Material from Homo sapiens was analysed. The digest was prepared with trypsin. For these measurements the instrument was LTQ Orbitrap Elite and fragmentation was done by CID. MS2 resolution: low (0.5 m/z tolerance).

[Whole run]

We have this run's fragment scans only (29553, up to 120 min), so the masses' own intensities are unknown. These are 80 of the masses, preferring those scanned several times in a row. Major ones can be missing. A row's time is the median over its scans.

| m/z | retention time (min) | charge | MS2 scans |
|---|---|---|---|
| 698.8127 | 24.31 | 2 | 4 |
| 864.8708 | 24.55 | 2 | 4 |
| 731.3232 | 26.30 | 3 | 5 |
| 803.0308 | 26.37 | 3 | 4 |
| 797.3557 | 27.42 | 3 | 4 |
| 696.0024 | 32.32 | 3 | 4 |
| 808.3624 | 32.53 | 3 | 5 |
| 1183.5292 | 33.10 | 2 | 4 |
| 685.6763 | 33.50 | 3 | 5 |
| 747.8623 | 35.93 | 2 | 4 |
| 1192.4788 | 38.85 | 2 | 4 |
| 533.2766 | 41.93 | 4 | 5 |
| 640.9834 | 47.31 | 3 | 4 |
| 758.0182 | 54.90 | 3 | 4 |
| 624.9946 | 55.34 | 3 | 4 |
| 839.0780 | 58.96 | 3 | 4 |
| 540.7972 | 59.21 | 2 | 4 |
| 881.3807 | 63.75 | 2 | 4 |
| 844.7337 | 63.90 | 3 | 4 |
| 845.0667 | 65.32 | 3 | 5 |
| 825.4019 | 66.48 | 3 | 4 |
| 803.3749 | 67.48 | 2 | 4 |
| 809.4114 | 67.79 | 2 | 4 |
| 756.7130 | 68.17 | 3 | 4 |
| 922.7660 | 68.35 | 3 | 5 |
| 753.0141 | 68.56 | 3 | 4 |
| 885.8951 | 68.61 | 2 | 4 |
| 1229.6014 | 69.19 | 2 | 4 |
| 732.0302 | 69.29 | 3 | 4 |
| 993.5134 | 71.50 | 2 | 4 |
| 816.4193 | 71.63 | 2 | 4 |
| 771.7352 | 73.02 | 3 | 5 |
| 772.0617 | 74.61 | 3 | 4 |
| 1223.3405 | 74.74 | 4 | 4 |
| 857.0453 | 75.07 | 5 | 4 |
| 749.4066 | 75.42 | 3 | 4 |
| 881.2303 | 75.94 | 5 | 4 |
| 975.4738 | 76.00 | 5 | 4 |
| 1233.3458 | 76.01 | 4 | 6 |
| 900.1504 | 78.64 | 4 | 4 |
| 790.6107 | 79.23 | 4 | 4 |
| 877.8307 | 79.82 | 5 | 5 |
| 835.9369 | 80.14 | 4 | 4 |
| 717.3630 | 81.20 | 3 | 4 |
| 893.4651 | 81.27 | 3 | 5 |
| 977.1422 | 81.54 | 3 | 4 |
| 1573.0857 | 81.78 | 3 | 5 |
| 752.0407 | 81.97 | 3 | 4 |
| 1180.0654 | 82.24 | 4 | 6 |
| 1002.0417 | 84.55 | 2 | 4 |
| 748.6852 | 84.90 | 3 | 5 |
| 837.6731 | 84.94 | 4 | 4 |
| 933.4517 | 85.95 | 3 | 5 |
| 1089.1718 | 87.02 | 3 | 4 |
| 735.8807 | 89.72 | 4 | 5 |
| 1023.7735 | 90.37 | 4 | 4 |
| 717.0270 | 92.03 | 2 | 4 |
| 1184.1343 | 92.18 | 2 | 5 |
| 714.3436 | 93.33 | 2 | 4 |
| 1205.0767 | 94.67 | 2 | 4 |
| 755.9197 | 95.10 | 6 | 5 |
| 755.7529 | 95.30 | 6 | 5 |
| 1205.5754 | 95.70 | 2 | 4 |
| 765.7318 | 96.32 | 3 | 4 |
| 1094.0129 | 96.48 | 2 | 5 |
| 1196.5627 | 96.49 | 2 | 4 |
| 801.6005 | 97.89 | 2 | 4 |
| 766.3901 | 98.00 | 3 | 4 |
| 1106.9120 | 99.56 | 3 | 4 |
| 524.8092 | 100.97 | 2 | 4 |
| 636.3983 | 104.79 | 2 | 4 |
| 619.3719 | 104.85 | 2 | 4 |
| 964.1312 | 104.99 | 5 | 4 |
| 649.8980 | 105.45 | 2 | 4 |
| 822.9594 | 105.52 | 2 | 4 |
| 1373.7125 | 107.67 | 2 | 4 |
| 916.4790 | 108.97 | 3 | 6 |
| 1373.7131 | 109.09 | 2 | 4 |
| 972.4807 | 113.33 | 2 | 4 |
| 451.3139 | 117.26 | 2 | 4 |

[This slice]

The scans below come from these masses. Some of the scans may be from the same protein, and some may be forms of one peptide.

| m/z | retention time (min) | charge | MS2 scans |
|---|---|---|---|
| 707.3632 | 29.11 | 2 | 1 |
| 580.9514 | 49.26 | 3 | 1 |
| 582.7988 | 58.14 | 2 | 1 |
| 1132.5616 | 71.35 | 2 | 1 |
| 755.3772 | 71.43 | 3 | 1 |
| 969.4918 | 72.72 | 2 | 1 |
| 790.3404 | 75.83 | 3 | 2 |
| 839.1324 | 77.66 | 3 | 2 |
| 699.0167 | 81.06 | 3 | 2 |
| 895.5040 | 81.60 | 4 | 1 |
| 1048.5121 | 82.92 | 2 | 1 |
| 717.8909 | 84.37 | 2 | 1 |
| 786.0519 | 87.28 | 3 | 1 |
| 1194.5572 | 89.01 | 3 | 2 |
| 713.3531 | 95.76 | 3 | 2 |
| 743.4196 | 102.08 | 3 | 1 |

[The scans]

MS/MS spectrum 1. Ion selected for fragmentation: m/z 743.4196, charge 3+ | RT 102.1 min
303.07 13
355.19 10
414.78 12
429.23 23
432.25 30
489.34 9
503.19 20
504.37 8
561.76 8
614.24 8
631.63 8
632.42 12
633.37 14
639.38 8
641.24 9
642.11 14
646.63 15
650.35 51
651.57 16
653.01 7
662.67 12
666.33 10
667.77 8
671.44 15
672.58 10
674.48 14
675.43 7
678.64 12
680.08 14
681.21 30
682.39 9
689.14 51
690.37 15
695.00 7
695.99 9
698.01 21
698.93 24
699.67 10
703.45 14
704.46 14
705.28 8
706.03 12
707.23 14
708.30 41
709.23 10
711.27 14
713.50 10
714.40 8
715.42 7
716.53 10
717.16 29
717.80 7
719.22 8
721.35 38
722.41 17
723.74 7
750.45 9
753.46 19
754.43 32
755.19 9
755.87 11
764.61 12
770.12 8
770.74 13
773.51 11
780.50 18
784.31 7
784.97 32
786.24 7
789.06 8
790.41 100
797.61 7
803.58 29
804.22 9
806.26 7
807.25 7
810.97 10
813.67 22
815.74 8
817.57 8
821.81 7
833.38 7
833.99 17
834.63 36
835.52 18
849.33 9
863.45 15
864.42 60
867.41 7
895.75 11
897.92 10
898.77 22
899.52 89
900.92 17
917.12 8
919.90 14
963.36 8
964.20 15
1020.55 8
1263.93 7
Peak labels:
- 303.07: y2
- 432.25: y3
- 503.19: y4
- 504.37: y4 isotope
- 632.42: y5-H2O or b12-H2O^2
- 650.35: y5
- 671.44: b6
- 674.48: y12^2
- 689.14: b13-H2O^2
- 698.01: b13^2
- 721.35: y6
- 722.41: y6 isotope
- 754.43: b14^2
- 790.41: b15^2
- 817.57: y7-NH3
- 834.63: y7
- 835.52: y7 isotope
- 863.45: b16^2 or b8-H2O
Putative peptide: IPALLYLPGQQSLLAFAEQR
Probability: 99%
From: Sialidase-2 (NEU2, Q9Y3R4)

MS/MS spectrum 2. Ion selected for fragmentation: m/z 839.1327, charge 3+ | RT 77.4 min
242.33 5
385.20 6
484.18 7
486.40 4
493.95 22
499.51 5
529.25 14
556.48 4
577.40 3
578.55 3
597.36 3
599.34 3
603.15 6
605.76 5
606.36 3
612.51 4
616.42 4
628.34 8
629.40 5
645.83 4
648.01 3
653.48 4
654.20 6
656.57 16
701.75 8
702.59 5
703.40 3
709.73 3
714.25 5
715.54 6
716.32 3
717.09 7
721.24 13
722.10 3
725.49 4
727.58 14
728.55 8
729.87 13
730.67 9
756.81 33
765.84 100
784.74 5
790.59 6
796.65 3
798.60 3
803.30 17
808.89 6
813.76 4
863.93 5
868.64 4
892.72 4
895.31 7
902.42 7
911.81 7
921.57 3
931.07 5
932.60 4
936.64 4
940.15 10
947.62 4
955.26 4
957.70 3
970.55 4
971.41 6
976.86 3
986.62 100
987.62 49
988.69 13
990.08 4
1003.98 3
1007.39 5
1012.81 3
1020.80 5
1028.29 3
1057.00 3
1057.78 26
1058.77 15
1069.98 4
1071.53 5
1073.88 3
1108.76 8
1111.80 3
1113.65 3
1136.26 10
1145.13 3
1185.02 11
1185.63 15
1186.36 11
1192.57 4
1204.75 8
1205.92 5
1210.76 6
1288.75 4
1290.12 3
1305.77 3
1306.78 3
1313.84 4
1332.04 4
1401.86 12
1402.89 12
Peak labels:
- 486.40: b5
- 493.95: y9^2
- 529.25: y10^2
- 577.40: y5
- 599.34: b6
- 653.48: y12^2
- 656.57: b13^2
- 721.24: b14-H2O^2
- 727.58: b7
- 728.55: b7 isotope
- 729.87: b14^2 or y21^3
- 756.81: b15-H2O^2
- 765.84: b15^2
- 790.59: y7
- 986.62: y9
- 987.62: y9 isotope
- 1057.78: y10
- 1058.77: y10 isotope
- 1111.80: b11
- 1185.63: b23^2
- 1204.75: y11
- 1205.92: y11 isotope
- 1210.76: b12
- 1305.77: y12
- 1306.78: y12 isotope
Putative peptide: VETGVLKPGMVVTFAPVNVTTEVK
Probability: 99%
From: Elongation factor 1-alpha 1 (EEF1A1, P68104) (or a close relative)

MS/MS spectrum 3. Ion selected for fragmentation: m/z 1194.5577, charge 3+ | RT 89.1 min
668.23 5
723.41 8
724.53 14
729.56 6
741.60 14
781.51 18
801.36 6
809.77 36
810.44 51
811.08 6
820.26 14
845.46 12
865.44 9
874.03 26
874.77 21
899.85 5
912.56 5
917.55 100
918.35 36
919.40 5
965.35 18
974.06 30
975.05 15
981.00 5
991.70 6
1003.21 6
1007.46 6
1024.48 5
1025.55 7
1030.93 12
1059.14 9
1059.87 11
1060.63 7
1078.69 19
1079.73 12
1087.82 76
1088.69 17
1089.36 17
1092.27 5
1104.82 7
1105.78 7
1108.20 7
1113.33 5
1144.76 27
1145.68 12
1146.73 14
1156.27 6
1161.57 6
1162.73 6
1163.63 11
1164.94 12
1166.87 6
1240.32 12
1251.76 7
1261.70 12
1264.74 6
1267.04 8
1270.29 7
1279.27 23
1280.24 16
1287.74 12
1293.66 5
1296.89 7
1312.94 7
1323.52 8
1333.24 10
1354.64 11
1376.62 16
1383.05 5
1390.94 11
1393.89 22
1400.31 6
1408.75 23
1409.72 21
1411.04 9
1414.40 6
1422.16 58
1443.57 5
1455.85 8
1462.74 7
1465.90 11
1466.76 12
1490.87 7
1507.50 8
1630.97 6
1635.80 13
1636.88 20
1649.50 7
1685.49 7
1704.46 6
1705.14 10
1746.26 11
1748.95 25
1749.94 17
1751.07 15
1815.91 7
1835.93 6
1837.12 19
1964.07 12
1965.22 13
Peak labels:
- 781.51: y14^2
- 809.77: y15^2
- 865.44: b8
- 981.00: y21^2
- 1087.82: b27^2
- 1104.82: y9
Putative peptide: MADYSTVPPPSSGSAGGGGGGGGGGGVN(+0.98)DAFKDALQRAR selected as M+2
Probability: 20%
Other candidates: MADYSTVPPPSSGSAGGGGGGGGGGGVNDAFKDALQ(+0.98)RAR selected as M+2 - 5%
From: Far upstream element-binding protein 1 (FUBP1, Q96AE4), if the peptide is right

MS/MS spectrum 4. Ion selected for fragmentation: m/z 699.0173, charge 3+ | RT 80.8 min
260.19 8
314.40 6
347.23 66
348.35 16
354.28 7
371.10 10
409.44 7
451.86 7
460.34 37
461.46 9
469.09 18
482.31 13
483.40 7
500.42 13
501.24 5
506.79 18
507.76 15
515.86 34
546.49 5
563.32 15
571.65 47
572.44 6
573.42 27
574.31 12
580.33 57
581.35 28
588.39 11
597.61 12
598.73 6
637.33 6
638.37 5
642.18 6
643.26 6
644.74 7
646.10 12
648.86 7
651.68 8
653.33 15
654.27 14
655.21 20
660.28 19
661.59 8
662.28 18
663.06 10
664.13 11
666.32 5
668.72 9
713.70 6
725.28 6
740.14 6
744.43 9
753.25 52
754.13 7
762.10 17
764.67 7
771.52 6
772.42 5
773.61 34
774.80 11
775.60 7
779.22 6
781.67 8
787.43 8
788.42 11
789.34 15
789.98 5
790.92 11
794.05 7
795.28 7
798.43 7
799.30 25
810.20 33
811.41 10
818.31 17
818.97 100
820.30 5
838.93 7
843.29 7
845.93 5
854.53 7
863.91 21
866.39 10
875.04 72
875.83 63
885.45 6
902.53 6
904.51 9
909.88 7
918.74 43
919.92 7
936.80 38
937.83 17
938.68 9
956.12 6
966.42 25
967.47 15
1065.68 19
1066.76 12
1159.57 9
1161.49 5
Peak labels:
- 260.19: y2
- 347.23: y3
- 354.28: b3-NH3
- 371.10: b3
- 460.34: y4
- 461.46: y4 isotope
- 469.09: y8^2
- 482.31: b4-H2O
- 506.79: b8-H2O^2
- 515.86: b8^2
- 573.42: y5
- 574.31: y5 isotope
- 580.33: b9^2
- 588.39: y10-H2O^2
- 597.61: y10^2
- 660.28: b5
- 762.10: b12^2
- 773.61: y7
- 774.80: y7 isotope
- 788.42: b6
- 798.43: y13^2
- 818.31: b13^2
- 875.04: b14^2
- 885.45: b7-NH3
- 902.53: b7
- 918.74: b15^2
- 1065.68: y9
- 1066.76: y9 isotope
- 1159.57: b9
Putative peptide: QEIEC(+57.02)QNQEYSLLLSIK
Probability: 99%
From: Keratin, type I cytoskeletal 9 (KRT9, P35527) (or a close relative)

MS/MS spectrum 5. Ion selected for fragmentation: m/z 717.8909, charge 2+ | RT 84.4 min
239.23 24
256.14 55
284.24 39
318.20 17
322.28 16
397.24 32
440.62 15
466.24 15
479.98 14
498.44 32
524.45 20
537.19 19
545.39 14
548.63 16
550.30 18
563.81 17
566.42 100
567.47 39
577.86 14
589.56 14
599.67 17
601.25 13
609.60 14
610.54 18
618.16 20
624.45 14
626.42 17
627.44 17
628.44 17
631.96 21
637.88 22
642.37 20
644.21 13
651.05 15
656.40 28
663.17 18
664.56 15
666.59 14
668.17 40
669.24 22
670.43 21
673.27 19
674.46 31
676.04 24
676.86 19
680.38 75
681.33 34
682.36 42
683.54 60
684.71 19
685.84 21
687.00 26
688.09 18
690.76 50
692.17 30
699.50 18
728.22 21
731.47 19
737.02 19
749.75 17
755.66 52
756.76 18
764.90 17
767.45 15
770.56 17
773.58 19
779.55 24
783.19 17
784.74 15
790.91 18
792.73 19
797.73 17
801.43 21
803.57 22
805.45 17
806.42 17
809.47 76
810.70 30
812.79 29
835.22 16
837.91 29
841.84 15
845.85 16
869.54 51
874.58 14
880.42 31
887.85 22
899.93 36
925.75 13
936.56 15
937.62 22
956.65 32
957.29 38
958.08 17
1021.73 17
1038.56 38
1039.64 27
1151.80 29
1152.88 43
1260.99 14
Peak labels:
- 256.14: a2
- 284.24: b2
- 322.28: y2
- 397.24: b3
- 498.44: b4
- 566.42: y4
- 567.47: y4 isotope
- 626.42: b5
- 680.38: y5
- 681.33: y5 isotope
- 809.47: y6
- 869.54: b7
- 937.62: y7
- 1038.56: y8
- 1039.64: y8 isotope
Putative peptide: (+57.02)-ILLTQENPFFR
Probability: 70%
From: RNA cytosine C(5)-methyltransferase NSUN2 (NSUN2, Q08J23), if the peptide is right

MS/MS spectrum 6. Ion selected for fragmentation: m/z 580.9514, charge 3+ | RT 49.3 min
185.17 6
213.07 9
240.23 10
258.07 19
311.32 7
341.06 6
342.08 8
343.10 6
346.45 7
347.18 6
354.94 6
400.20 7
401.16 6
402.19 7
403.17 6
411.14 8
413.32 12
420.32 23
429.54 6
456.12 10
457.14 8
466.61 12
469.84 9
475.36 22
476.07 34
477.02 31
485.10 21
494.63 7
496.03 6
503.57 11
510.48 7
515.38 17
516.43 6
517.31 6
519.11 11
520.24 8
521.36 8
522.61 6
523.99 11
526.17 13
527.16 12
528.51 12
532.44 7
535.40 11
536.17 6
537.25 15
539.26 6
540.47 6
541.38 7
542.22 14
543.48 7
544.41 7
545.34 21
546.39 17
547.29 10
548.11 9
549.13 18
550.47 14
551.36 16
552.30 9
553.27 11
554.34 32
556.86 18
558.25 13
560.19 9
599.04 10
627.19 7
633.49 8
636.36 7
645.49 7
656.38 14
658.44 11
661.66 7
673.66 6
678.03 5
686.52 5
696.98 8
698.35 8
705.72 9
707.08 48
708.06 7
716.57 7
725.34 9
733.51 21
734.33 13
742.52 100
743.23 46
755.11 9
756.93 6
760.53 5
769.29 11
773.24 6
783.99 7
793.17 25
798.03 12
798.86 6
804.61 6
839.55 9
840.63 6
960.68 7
Peak labels:
- 240.23: b2-H2O
- 258.07: b2
- 413.32: y3
- 420.32: y7^2
- 485.10: y8^2
- 526.17: y4
- 542.22: y9^2
- 545.34: b5
- 599.04: y10^2
- 658.44: b6
- 707.08: y12^2
- 733.51: b13^2 or y13-H2O^2
- 742.52: y6 or y13^2
- 773.24: b7
- 793.17: y14^2
- 839.55: y7
- 840.63: y7 isotope
Putative peptide: (+57.02)-VTATDLDEPDTLHTR
Probability: 85%
From: Desmocollin-1 (DSC1, Q08554)

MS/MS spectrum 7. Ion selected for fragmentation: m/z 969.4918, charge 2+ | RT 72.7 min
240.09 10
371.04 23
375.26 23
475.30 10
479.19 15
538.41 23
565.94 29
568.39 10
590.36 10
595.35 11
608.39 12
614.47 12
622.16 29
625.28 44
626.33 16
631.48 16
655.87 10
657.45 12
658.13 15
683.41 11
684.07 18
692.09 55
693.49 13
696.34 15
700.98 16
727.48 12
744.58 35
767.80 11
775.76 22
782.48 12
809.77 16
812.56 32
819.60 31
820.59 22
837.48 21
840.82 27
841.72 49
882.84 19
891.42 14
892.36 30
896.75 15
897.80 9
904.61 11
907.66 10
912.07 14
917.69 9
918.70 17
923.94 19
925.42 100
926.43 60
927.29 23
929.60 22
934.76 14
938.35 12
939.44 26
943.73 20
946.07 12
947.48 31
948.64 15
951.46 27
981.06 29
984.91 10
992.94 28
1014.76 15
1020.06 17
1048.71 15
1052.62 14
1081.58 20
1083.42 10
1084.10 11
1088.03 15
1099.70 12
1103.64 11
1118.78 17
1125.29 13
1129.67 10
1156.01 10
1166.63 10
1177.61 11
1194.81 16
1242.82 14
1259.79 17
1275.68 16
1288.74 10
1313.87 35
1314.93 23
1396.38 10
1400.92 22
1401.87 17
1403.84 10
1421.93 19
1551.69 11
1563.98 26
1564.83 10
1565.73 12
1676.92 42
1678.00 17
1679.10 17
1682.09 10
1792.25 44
Peak labels:
- 375.26: y3
- 538.41: y4
- 608.39: y5-NH3
- 614.47: b5-NH3
- 625.28: y5
- 626.33: y5 isotope
- 631.48: b5
- 727.48: b6-NH3
- 744.58: b6
- 775.76: y13^2
- 809.77: y7
- 1129.67: b9
- 1194.81: y10
- 1242.82: b10
- 1313.87: b11
- 1314.93: b11 isotope
- 1400.92: b12
- 1401.87: b12 isotope
- 1421.93: y12
- 1563.98: b13
- 1564.83: b13 isotope
- 1676.92: b14
- 1678.00: b14 isotope
- 1792.25: b15
Putative peptide: (+43.01)-ITMQNLNDRLASYLDK
Probability: 40%
Other candidates: (+43.01)-LTMQNLNDRLASYLDK - 40%
Leucine and isoleucine cannot be told apart here.
From: Keratin, type I cytoskeletal 19 (KRT19, P08727) (or a close relative), if the peptide is right

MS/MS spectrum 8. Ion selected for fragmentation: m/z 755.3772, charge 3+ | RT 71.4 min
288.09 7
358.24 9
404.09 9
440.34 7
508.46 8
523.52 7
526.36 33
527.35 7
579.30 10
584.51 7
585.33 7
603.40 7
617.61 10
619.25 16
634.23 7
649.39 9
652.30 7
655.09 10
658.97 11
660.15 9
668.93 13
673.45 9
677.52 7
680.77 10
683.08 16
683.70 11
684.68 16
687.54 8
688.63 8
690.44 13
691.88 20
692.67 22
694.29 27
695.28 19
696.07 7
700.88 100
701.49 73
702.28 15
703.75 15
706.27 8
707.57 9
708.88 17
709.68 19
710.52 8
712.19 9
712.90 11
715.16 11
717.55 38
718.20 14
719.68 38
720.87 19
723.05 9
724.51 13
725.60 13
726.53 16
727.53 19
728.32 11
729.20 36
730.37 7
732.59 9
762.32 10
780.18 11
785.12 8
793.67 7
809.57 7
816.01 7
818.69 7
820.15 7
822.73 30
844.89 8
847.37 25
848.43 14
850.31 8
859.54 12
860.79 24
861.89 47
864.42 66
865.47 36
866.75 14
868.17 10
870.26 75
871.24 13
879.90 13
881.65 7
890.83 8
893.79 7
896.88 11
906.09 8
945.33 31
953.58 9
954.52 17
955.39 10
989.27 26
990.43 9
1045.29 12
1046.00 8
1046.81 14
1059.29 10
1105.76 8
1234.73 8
Peak labels:
- 288.09: y2
- 358.24: b3
- 526.36: b5
- 527.35: b5 isotope
- 617.61: b13^2
- 652.30: y13^2
- 687.54: y6
- 700.88: y14^2
- 816.01: b18-H2O^2
- 859.54: y8
- 864.42: b9
- 865.47: b9 isotope
- 870.26: y18^2
- 953.58: b20^2
- 989.27: b21^2
Putative peptide: EDLPAPLGAPNTGTAGDAEQALR
Probability: 90%
From: Kinesin light chain 3 (KLC3, Q6P597)

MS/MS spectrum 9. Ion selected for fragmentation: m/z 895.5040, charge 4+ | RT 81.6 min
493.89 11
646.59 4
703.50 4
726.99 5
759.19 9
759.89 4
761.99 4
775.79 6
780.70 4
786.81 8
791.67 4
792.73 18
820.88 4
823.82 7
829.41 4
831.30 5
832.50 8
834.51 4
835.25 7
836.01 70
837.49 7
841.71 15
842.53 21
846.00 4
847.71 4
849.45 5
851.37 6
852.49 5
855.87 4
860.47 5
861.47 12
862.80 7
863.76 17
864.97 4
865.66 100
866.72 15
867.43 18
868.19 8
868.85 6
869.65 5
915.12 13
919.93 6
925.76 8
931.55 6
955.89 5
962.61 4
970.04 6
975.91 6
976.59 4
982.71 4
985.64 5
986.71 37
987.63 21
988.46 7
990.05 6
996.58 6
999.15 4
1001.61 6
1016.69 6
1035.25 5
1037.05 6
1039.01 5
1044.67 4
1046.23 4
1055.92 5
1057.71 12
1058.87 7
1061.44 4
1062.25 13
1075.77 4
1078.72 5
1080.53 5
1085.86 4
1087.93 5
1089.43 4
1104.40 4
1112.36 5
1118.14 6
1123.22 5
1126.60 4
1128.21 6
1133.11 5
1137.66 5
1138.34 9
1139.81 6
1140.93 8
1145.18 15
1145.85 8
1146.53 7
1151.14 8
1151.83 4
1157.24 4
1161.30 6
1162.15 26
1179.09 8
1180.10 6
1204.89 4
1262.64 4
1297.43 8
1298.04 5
Peak labels:
- 493.89: y9^2
- 759.19: b23^3
- 792.73: b24^3
- 841.71: b25^3
- 867.43: b18^2
- 986.71: y9
- 1057.71: y10
- 1058.87: y10 isotope
- 1145.18: b34^3
Putative peptide: IGGIGTVPVGRVETGVLKPGM(+57.02)VVTFAPVNVTTEVK
Probability: 45%
Other candidates: (+57.02)-IGGIGTVPVGRVETGVLKPGMVVTFAPVNVTTEVK - 20%; IGGIGTVPVGRVETGVLK(+57.02)PGMVVTFAPVNVTTEVK - 5%
The doubt is over which residue is modified.
From: Elongation factor 1-alpha 1 (EEF1A1, P68104) (or a close relative), if the peptide is right

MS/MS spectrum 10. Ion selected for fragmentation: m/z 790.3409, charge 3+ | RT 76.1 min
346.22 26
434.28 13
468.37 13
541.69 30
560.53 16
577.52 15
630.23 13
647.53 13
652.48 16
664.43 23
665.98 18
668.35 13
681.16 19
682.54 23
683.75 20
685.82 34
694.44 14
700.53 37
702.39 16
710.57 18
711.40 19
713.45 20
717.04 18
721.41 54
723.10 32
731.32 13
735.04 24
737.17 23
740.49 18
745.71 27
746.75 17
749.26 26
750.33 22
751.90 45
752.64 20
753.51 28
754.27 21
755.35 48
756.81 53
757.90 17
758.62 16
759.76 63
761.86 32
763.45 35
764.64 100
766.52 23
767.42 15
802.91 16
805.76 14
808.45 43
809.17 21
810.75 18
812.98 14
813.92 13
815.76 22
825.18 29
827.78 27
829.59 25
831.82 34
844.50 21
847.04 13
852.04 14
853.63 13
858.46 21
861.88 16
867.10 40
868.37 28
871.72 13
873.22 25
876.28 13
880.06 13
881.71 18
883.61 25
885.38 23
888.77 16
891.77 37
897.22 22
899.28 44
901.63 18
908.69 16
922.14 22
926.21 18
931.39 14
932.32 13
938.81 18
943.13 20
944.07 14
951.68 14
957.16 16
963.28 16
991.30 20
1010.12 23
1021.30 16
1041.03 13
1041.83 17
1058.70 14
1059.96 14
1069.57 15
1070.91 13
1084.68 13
Peak labels: no assignments
Putative peptide: no confident match

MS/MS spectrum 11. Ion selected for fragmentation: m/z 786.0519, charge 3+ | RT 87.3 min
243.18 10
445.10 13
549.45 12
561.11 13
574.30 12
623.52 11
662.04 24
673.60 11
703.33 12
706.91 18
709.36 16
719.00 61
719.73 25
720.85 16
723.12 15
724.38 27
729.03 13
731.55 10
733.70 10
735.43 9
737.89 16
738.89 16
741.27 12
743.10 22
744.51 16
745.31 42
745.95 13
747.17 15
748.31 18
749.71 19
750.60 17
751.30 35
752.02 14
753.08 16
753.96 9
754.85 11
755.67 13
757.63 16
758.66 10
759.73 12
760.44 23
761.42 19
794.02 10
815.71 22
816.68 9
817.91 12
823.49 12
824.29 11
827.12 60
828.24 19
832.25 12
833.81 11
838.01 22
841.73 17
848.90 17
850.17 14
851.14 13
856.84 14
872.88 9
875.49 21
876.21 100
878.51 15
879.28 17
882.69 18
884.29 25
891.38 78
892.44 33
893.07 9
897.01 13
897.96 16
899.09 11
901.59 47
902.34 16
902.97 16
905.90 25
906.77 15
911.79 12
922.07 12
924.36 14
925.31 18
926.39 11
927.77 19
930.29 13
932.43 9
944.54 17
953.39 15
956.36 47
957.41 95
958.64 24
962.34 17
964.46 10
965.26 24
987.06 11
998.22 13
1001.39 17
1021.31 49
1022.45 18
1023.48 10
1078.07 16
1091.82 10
Peak labels:
- 445.10: b4
- 549.45: b9^2
- 703.33: y6
- 719.00: y17^3
- 745.31: y12^2
- 827.12: y13^2
- 891.38: y14^2
- 956.36: y15^2
- 1021.31: y16^2
Putative peptide: SDLEMQYETLQE(+57.02)ELMALKK
Probability: 10%
Other candidates: SDLEMQYE(+57.02)TLQEELMALKK - 10%; SDLEMQYETLQEELM(+57.02)ALKK - 5%
The doubt is over which residue is modified.
From: Keratin, type I cytoskeletal 9 (KRT9, P35527) (or a close relative), if the peptide is right

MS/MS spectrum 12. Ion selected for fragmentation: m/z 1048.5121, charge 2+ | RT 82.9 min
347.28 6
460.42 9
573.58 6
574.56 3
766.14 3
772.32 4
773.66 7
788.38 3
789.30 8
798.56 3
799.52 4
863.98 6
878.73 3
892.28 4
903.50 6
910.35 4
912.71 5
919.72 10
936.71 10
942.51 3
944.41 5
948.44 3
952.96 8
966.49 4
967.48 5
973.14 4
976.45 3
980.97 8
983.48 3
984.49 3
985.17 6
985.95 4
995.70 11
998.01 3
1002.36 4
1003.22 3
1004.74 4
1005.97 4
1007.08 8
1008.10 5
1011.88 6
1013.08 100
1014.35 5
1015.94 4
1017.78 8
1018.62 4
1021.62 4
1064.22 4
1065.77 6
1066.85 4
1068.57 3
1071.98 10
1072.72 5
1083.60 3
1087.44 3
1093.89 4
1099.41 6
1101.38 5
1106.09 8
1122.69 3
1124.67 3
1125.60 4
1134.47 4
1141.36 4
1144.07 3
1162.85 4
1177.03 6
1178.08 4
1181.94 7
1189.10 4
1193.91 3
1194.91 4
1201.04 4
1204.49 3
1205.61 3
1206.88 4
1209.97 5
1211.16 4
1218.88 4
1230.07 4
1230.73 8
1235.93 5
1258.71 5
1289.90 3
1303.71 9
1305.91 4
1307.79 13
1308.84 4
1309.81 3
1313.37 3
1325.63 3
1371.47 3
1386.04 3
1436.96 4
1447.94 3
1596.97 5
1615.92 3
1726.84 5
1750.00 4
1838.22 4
Relative to scan 4, the neutral mass is about 0.98 Da heavier. Shared peaks include that scan's y3, y4, y5, y7 and y9.
Peak labels:
- 347.28: y3
- 460.42: y4
- 573.58: y5
- 574.56: y5 isotope
- 772.32: b6-NH3
- 773.66: y7
- 789.30: b6
- 903.50: b7
- 919.72: y8-NH3
- 936.71: y8
- 1065.77: y9
- 1066.85: y9 isotope
- 1289.90: y11-H2O
- 1307.79: y11
- 1308.84: y11 isotope
- 1436.96: y12
- 1596.97: y13
- 1750.00: b14
Putative peptide: QEIEC(+57.02)Q(+0.98)NQEYSLLLSIK
Probability: 80%
Other candidates: Q(+0.98)EIEC(+57.02)QNQEYSLLLSIK - 15%
The doubt is over which residue is modified.
From: Keratin, type I cytoskeletal 9 (KRT9, P35527) (or a close relative)

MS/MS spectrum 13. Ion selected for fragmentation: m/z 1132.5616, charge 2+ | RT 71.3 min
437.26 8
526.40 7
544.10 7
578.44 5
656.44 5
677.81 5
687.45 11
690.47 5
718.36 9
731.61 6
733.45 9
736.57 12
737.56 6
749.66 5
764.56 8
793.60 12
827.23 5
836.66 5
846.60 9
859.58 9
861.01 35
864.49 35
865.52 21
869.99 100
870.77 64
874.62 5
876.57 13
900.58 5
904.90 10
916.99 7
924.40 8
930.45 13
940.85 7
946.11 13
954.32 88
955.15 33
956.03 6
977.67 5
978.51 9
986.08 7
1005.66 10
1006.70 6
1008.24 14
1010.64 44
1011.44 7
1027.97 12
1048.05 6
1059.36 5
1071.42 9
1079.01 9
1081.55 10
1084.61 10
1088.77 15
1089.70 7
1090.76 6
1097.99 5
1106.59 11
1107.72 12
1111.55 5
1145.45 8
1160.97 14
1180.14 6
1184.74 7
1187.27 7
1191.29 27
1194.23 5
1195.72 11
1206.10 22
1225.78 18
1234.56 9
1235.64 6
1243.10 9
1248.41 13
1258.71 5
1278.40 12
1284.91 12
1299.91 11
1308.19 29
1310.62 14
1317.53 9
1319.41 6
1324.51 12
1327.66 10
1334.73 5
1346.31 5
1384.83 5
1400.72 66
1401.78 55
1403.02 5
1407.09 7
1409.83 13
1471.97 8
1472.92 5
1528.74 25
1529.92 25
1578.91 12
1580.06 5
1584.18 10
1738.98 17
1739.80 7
The same neutral mass as scan 8, at another charge and at about the same time. Recurring here: that scan's b5, b9, y6, y8 and y18^2.
Peak labels:
- 437.26: b4-H2O
- 526.40: b5
- 687.45: y6
- 718.36: b7-H2O
- 736.57: b7 or y15^2
- 846.60: b9-H2O
- 859.58: y8
- 861.01: y18-H2O^2
- 864.49: b9
- 865.52: b9 isotope
- 869.99: y18^2
- 930.45: y9
- 954.32: y20^2
- 1010.64: y21^2
- 1334.73: b14
- 1400.72: y14
- 1401.78: y14 isotope
- 1528.74: y16
- 1529.92: y16 isotope
- 1738.98: y18
- 1739.80: y18 isotope
Putative peptide: EDLPAPLGAPNTGTAGDAEQALR
Probability: 90%
From: Kinesin light chain 3 (KLC3, Q6P597)

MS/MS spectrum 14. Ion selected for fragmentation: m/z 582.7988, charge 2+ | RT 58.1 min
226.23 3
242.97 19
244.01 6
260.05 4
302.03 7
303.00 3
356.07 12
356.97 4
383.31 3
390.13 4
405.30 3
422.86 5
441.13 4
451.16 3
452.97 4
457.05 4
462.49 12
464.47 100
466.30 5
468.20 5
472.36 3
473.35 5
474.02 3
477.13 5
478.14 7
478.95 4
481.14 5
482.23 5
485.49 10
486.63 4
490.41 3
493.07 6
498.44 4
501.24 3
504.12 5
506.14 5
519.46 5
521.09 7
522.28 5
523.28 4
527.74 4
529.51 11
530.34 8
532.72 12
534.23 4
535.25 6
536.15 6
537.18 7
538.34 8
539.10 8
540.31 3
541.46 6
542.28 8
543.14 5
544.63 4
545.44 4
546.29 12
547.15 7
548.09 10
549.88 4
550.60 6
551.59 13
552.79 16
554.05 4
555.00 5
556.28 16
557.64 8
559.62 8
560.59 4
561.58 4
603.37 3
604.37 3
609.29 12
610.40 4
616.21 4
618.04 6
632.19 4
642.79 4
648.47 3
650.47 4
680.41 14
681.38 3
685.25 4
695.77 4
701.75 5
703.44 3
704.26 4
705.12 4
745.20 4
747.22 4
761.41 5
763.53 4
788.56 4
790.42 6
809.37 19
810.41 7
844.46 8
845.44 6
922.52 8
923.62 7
Peak labels:
- 242.97: b2
- 356.07: b3
- 356.97: b3 isotope
- 468.20: b4-NH3
- 538.34: b5-H2O
- 556.28: b5
- 609.29: y5
- 610.40: y5 isotope
- 680.41: y6
- 681.38: y6 isotope
- 703.44: b6
- 809.37: y7
- 810.41: y7 isotope
- 922.52: y8
Putative peptide: (+57.02)-ANLEAFTVDK
Probability: 55%
From: Kinesin-1 heavy chain (KIF5B, P33176), if the peptide is right

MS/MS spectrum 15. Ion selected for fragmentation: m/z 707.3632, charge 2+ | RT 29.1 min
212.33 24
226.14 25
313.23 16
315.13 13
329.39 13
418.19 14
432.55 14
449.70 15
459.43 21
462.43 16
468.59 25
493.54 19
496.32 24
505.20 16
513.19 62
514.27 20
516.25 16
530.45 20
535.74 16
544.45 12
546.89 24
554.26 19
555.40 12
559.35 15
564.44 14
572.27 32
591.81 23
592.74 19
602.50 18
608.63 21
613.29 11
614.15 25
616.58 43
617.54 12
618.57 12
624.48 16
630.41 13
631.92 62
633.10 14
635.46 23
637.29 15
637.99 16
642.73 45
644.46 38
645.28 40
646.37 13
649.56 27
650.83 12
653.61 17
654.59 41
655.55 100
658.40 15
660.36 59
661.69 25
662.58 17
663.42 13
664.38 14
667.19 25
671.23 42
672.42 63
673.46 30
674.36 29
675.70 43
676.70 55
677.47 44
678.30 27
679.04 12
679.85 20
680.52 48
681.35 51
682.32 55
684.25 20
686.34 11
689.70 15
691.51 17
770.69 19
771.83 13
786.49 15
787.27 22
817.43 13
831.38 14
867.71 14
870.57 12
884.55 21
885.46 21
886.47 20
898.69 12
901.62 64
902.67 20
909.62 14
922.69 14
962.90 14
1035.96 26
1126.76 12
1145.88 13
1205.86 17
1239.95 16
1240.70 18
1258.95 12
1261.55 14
Peak labels:
- 496.32: b4-NH3
- 513.19: b4
- 514.27: b4 isotope
- 530.45: y4
- 572.27: y9^2
- 624.48: b5-NH3
- 644.46: y5
- 884.55: b7
- 901.62: y7
- 902.67: y7 isotope
Putative peptide: RNLEQENQNLR
Probability: 90%
From: Protein POF1B (POF1B, Q8WVV4)

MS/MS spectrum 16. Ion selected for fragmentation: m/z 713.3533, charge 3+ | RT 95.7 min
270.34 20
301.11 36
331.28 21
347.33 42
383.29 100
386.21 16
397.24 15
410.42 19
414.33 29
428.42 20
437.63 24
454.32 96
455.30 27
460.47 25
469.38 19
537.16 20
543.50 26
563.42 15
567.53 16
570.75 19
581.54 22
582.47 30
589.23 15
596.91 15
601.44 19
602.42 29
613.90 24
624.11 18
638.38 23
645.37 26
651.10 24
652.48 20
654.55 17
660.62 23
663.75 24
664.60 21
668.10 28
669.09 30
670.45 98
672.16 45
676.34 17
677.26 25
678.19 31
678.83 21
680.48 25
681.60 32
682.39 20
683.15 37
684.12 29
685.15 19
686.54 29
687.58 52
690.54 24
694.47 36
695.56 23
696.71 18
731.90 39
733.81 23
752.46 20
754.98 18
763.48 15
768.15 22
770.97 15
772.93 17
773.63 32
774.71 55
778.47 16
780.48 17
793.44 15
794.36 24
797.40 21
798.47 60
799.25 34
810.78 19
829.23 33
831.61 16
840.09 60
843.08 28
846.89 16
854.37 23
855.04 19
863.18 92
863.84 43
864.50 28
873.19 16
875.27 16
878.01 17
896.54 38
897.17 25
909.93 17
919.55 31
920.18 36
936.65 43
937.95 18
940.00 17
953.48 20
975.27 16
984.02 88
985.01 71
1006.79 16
Compared with scan 4, the neutral mass is about 43.01 Da heavier. The peaks in common include scan 4's y3, y4, y7 and y13^2. Shifted by that mass, divided by the ion's charge: scan 4's b3 to 414.33, b13^2 to 840.09, b14^2 to 896.54, b15^2 to 940.00.
Peak labels:
- 301.11: b2
- 347.33: y3
- 414.33: b3
- 460.47: y4
- 654.55: y11^2
- 683.15: b10^2
- 686.54: y6
- 773.63: y7
- 798.47: y13^2
- 840.09: b13^2
- 863.18: y14^2
- 896.54: b14^2
- 919.55: y15^2
- 936.65: y8
- 940.00: b15^2
- 984.02: y16^2
Putative peptide: (+43.01)-QEIEC(+57.02)QNQEYSLLLSIK
Probability: 85%
From: Keratin, type I cytoskeletal 9 (KRT9, P35527) (or a close relative)

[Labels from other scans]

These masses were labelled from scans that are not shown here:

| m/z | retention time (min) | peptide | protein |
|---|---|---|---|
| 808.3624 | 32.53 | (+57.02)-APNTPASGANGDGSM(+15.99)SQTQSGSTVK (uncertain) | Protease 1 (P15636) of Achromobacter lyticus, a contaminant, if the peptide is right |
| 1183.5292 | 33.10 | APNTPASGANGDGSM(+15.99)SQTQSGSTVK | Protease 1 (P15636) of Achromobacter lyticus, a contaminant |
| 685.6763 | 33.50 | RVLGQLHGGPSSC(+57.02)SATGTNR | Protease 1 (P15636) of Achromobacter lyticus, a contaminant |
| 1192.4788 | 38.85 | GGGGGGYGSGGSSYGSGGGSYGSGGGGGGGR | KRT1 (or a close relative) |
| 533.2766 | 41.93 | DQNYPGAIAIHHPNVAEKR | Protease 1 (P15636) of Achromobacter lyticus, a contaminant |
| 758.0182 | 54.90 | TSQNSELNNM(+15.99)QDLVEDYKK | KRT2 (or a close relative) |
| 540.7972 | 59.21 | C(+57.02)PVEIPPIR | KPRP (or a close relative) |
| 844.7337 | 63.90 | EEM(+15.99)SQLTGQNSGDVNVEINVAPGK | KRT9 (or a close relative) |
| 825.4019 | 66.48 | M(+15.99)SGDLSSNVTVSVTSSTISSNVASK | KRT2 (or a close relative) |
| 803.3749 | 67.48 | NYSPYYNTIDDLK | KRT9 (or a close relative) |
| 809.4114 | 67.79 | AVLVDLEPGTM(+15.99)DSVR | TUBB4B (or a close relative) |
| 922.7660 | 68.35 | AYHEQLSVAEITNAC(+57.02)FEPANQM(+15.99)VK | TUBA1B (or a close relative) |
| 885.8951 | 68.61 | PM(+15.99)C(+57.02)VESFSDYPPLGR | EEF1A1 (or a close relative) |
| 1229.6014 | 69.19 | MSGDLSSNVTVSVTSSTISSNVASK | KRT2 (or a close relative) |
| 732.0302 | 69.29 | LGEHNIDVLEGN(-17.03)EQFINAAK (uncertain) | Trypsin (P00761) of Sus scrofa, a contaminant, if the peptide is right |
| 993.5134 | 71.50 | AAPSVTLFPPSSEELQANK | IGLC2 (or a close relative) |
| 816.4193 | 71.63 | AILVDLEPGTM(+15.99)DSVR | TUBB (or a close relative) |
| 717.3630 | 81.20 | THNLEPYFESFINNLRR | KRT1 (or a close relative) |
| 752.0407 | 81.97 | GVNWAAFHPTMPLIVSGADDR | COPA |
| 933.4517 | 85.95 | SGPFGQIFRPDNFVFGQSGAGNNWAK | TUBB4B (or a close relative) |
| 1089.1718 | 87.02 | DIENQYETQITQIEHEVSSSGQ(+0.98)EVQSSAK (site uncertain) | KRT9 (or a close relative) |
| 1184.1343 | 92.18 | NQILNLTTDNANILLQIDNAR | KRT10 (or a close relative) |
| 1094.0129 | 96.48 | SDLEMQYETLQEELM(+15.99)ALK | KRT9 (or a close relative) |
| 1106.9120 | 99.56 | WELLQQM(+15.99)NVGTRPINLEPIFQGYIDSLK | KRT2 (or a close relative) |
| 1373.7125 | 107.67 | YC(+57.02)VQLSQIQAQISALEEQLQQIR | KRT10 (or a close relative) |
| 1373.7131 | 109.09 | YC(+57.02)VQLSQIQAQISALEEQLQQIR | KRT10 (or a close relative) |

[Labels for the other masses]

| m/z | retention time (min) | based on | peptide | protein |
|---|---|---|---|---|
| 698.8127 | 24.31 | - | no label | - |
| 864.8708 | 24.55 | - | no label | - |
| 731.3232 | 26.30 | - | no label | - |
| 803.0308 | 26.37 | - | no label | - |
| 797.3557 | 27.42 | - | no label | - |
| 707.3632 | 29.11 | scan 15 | RNLEQENQNLR | POF1B |
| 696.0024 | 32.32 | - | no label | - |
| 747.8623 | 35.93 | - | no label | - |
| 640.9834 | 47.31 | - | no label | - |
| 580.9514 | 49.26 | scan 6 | (+57.02)-VTATDLDEPDTLHTR | DSC1 |
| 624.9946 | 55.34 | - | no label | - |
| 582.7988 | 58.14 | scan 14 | (+57.02)-ANLEAFTVDK (uncertain) | KIF5B, if the peptide is right |
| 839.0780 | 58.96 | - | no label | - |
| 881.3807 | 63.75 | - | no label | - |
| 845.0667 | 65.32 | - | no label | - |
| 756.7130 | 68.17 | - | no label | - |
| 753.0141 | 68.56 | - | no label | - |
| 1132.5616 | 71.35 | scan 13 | EDLPAPLGAPNTGTAGDAEQALR | KLC3 |
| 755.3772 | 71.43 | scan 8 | EDLPAPLGAPNTGTAGDAEQALR | KLC3 |
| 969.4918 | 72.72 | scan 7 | (+43.01)-ITMQNLNDRLASYLDK (only a guess) | KRT19 (or a close relative), if the peptide is right |
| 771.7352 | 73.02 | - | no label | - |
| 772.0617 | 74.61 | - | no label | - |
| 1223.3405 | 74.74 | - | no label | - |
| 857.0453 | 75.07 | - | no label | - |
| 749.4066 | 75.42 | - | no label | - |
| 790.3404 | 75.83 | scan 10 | no label | - |
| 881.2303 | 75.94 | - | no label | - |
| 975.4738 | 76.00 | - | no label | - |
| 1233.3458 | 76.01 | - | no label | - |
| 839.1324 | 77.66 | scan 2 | VETGVLKPGMVVTFAPVNVTTEVK | EEF1A1 (or a close relative) |
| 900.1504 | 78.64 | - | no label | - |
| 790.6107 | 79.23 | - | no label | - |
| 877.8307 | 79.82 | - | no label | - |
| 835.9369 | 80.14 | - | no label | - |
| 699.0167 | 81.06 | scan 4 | QEIEC(+57.02)QNQEYSLLLSIK | KRT9 (or a close relative) |
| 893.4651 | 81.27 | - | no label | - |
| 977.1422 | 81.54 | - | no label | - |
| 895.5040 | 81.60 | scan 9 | IGGIGTVPVGRVETGVLKPGM(+57.02)VVTFAPVNVTTEVK (only a guess) | EEF1A1 (or a close relative), if the peptide is right |
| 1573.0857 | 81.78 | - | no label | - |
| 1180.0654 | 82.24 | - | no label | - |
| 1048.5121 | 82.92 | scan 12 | QEIEC(+57.02)Q(+0.98)NQEYSLLLSIK (site uncertain) | KRT9 (or a close relative) |
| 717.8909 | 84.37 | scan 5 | (+57.02)-ILLTQENPFFR (uncertain) | NSUN2, if the peptide is right |
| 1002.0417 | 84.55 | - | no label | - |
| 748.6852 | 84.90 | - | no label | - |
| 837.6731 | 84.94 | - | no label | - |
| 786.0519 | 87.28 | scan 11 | SDLEMQYETLQE(+57.02)ELMALKK (only a guess) | KRT9 (or a close relative), if the peptide is right |
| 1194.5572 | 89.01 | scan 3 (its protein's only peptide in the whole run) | MADYSTVPPPSSGSAGGGGGGGGGGGVN(+0.98)DAFKDALQRAR selected as M+2 (only a guess) | FUBP1, if the peptide is right (rests on one peptide) |
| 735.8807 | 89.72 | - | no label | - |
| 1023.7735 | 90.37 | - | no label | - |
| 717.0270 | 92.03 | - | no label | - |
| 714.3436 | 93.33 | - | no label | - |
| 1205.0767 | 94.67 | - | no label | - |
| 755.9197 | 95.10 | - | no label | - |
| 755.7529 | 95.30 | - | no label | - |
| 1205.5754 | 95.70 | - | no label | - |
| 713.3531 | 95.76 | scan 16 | (+43.01)-QEIEC(+57.02)QNQEYSLLLSIK | KRT9 (or a close relative) |
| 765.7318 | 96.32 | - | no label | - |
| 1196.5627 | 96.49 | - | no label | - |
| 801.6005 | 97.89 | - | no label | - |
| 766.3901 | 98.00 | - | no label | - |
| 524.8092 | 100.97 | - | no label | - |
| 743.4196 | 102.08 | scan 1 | IPALLYLPGQQSLLAFAEQR | NEU2 |
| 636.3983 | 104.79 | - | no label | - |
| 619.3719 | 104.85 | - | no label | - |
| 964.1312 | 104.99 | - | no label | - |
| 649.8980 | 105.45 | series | likely an ethoxylated polymer, one of a series with steps of C2H4O | - |
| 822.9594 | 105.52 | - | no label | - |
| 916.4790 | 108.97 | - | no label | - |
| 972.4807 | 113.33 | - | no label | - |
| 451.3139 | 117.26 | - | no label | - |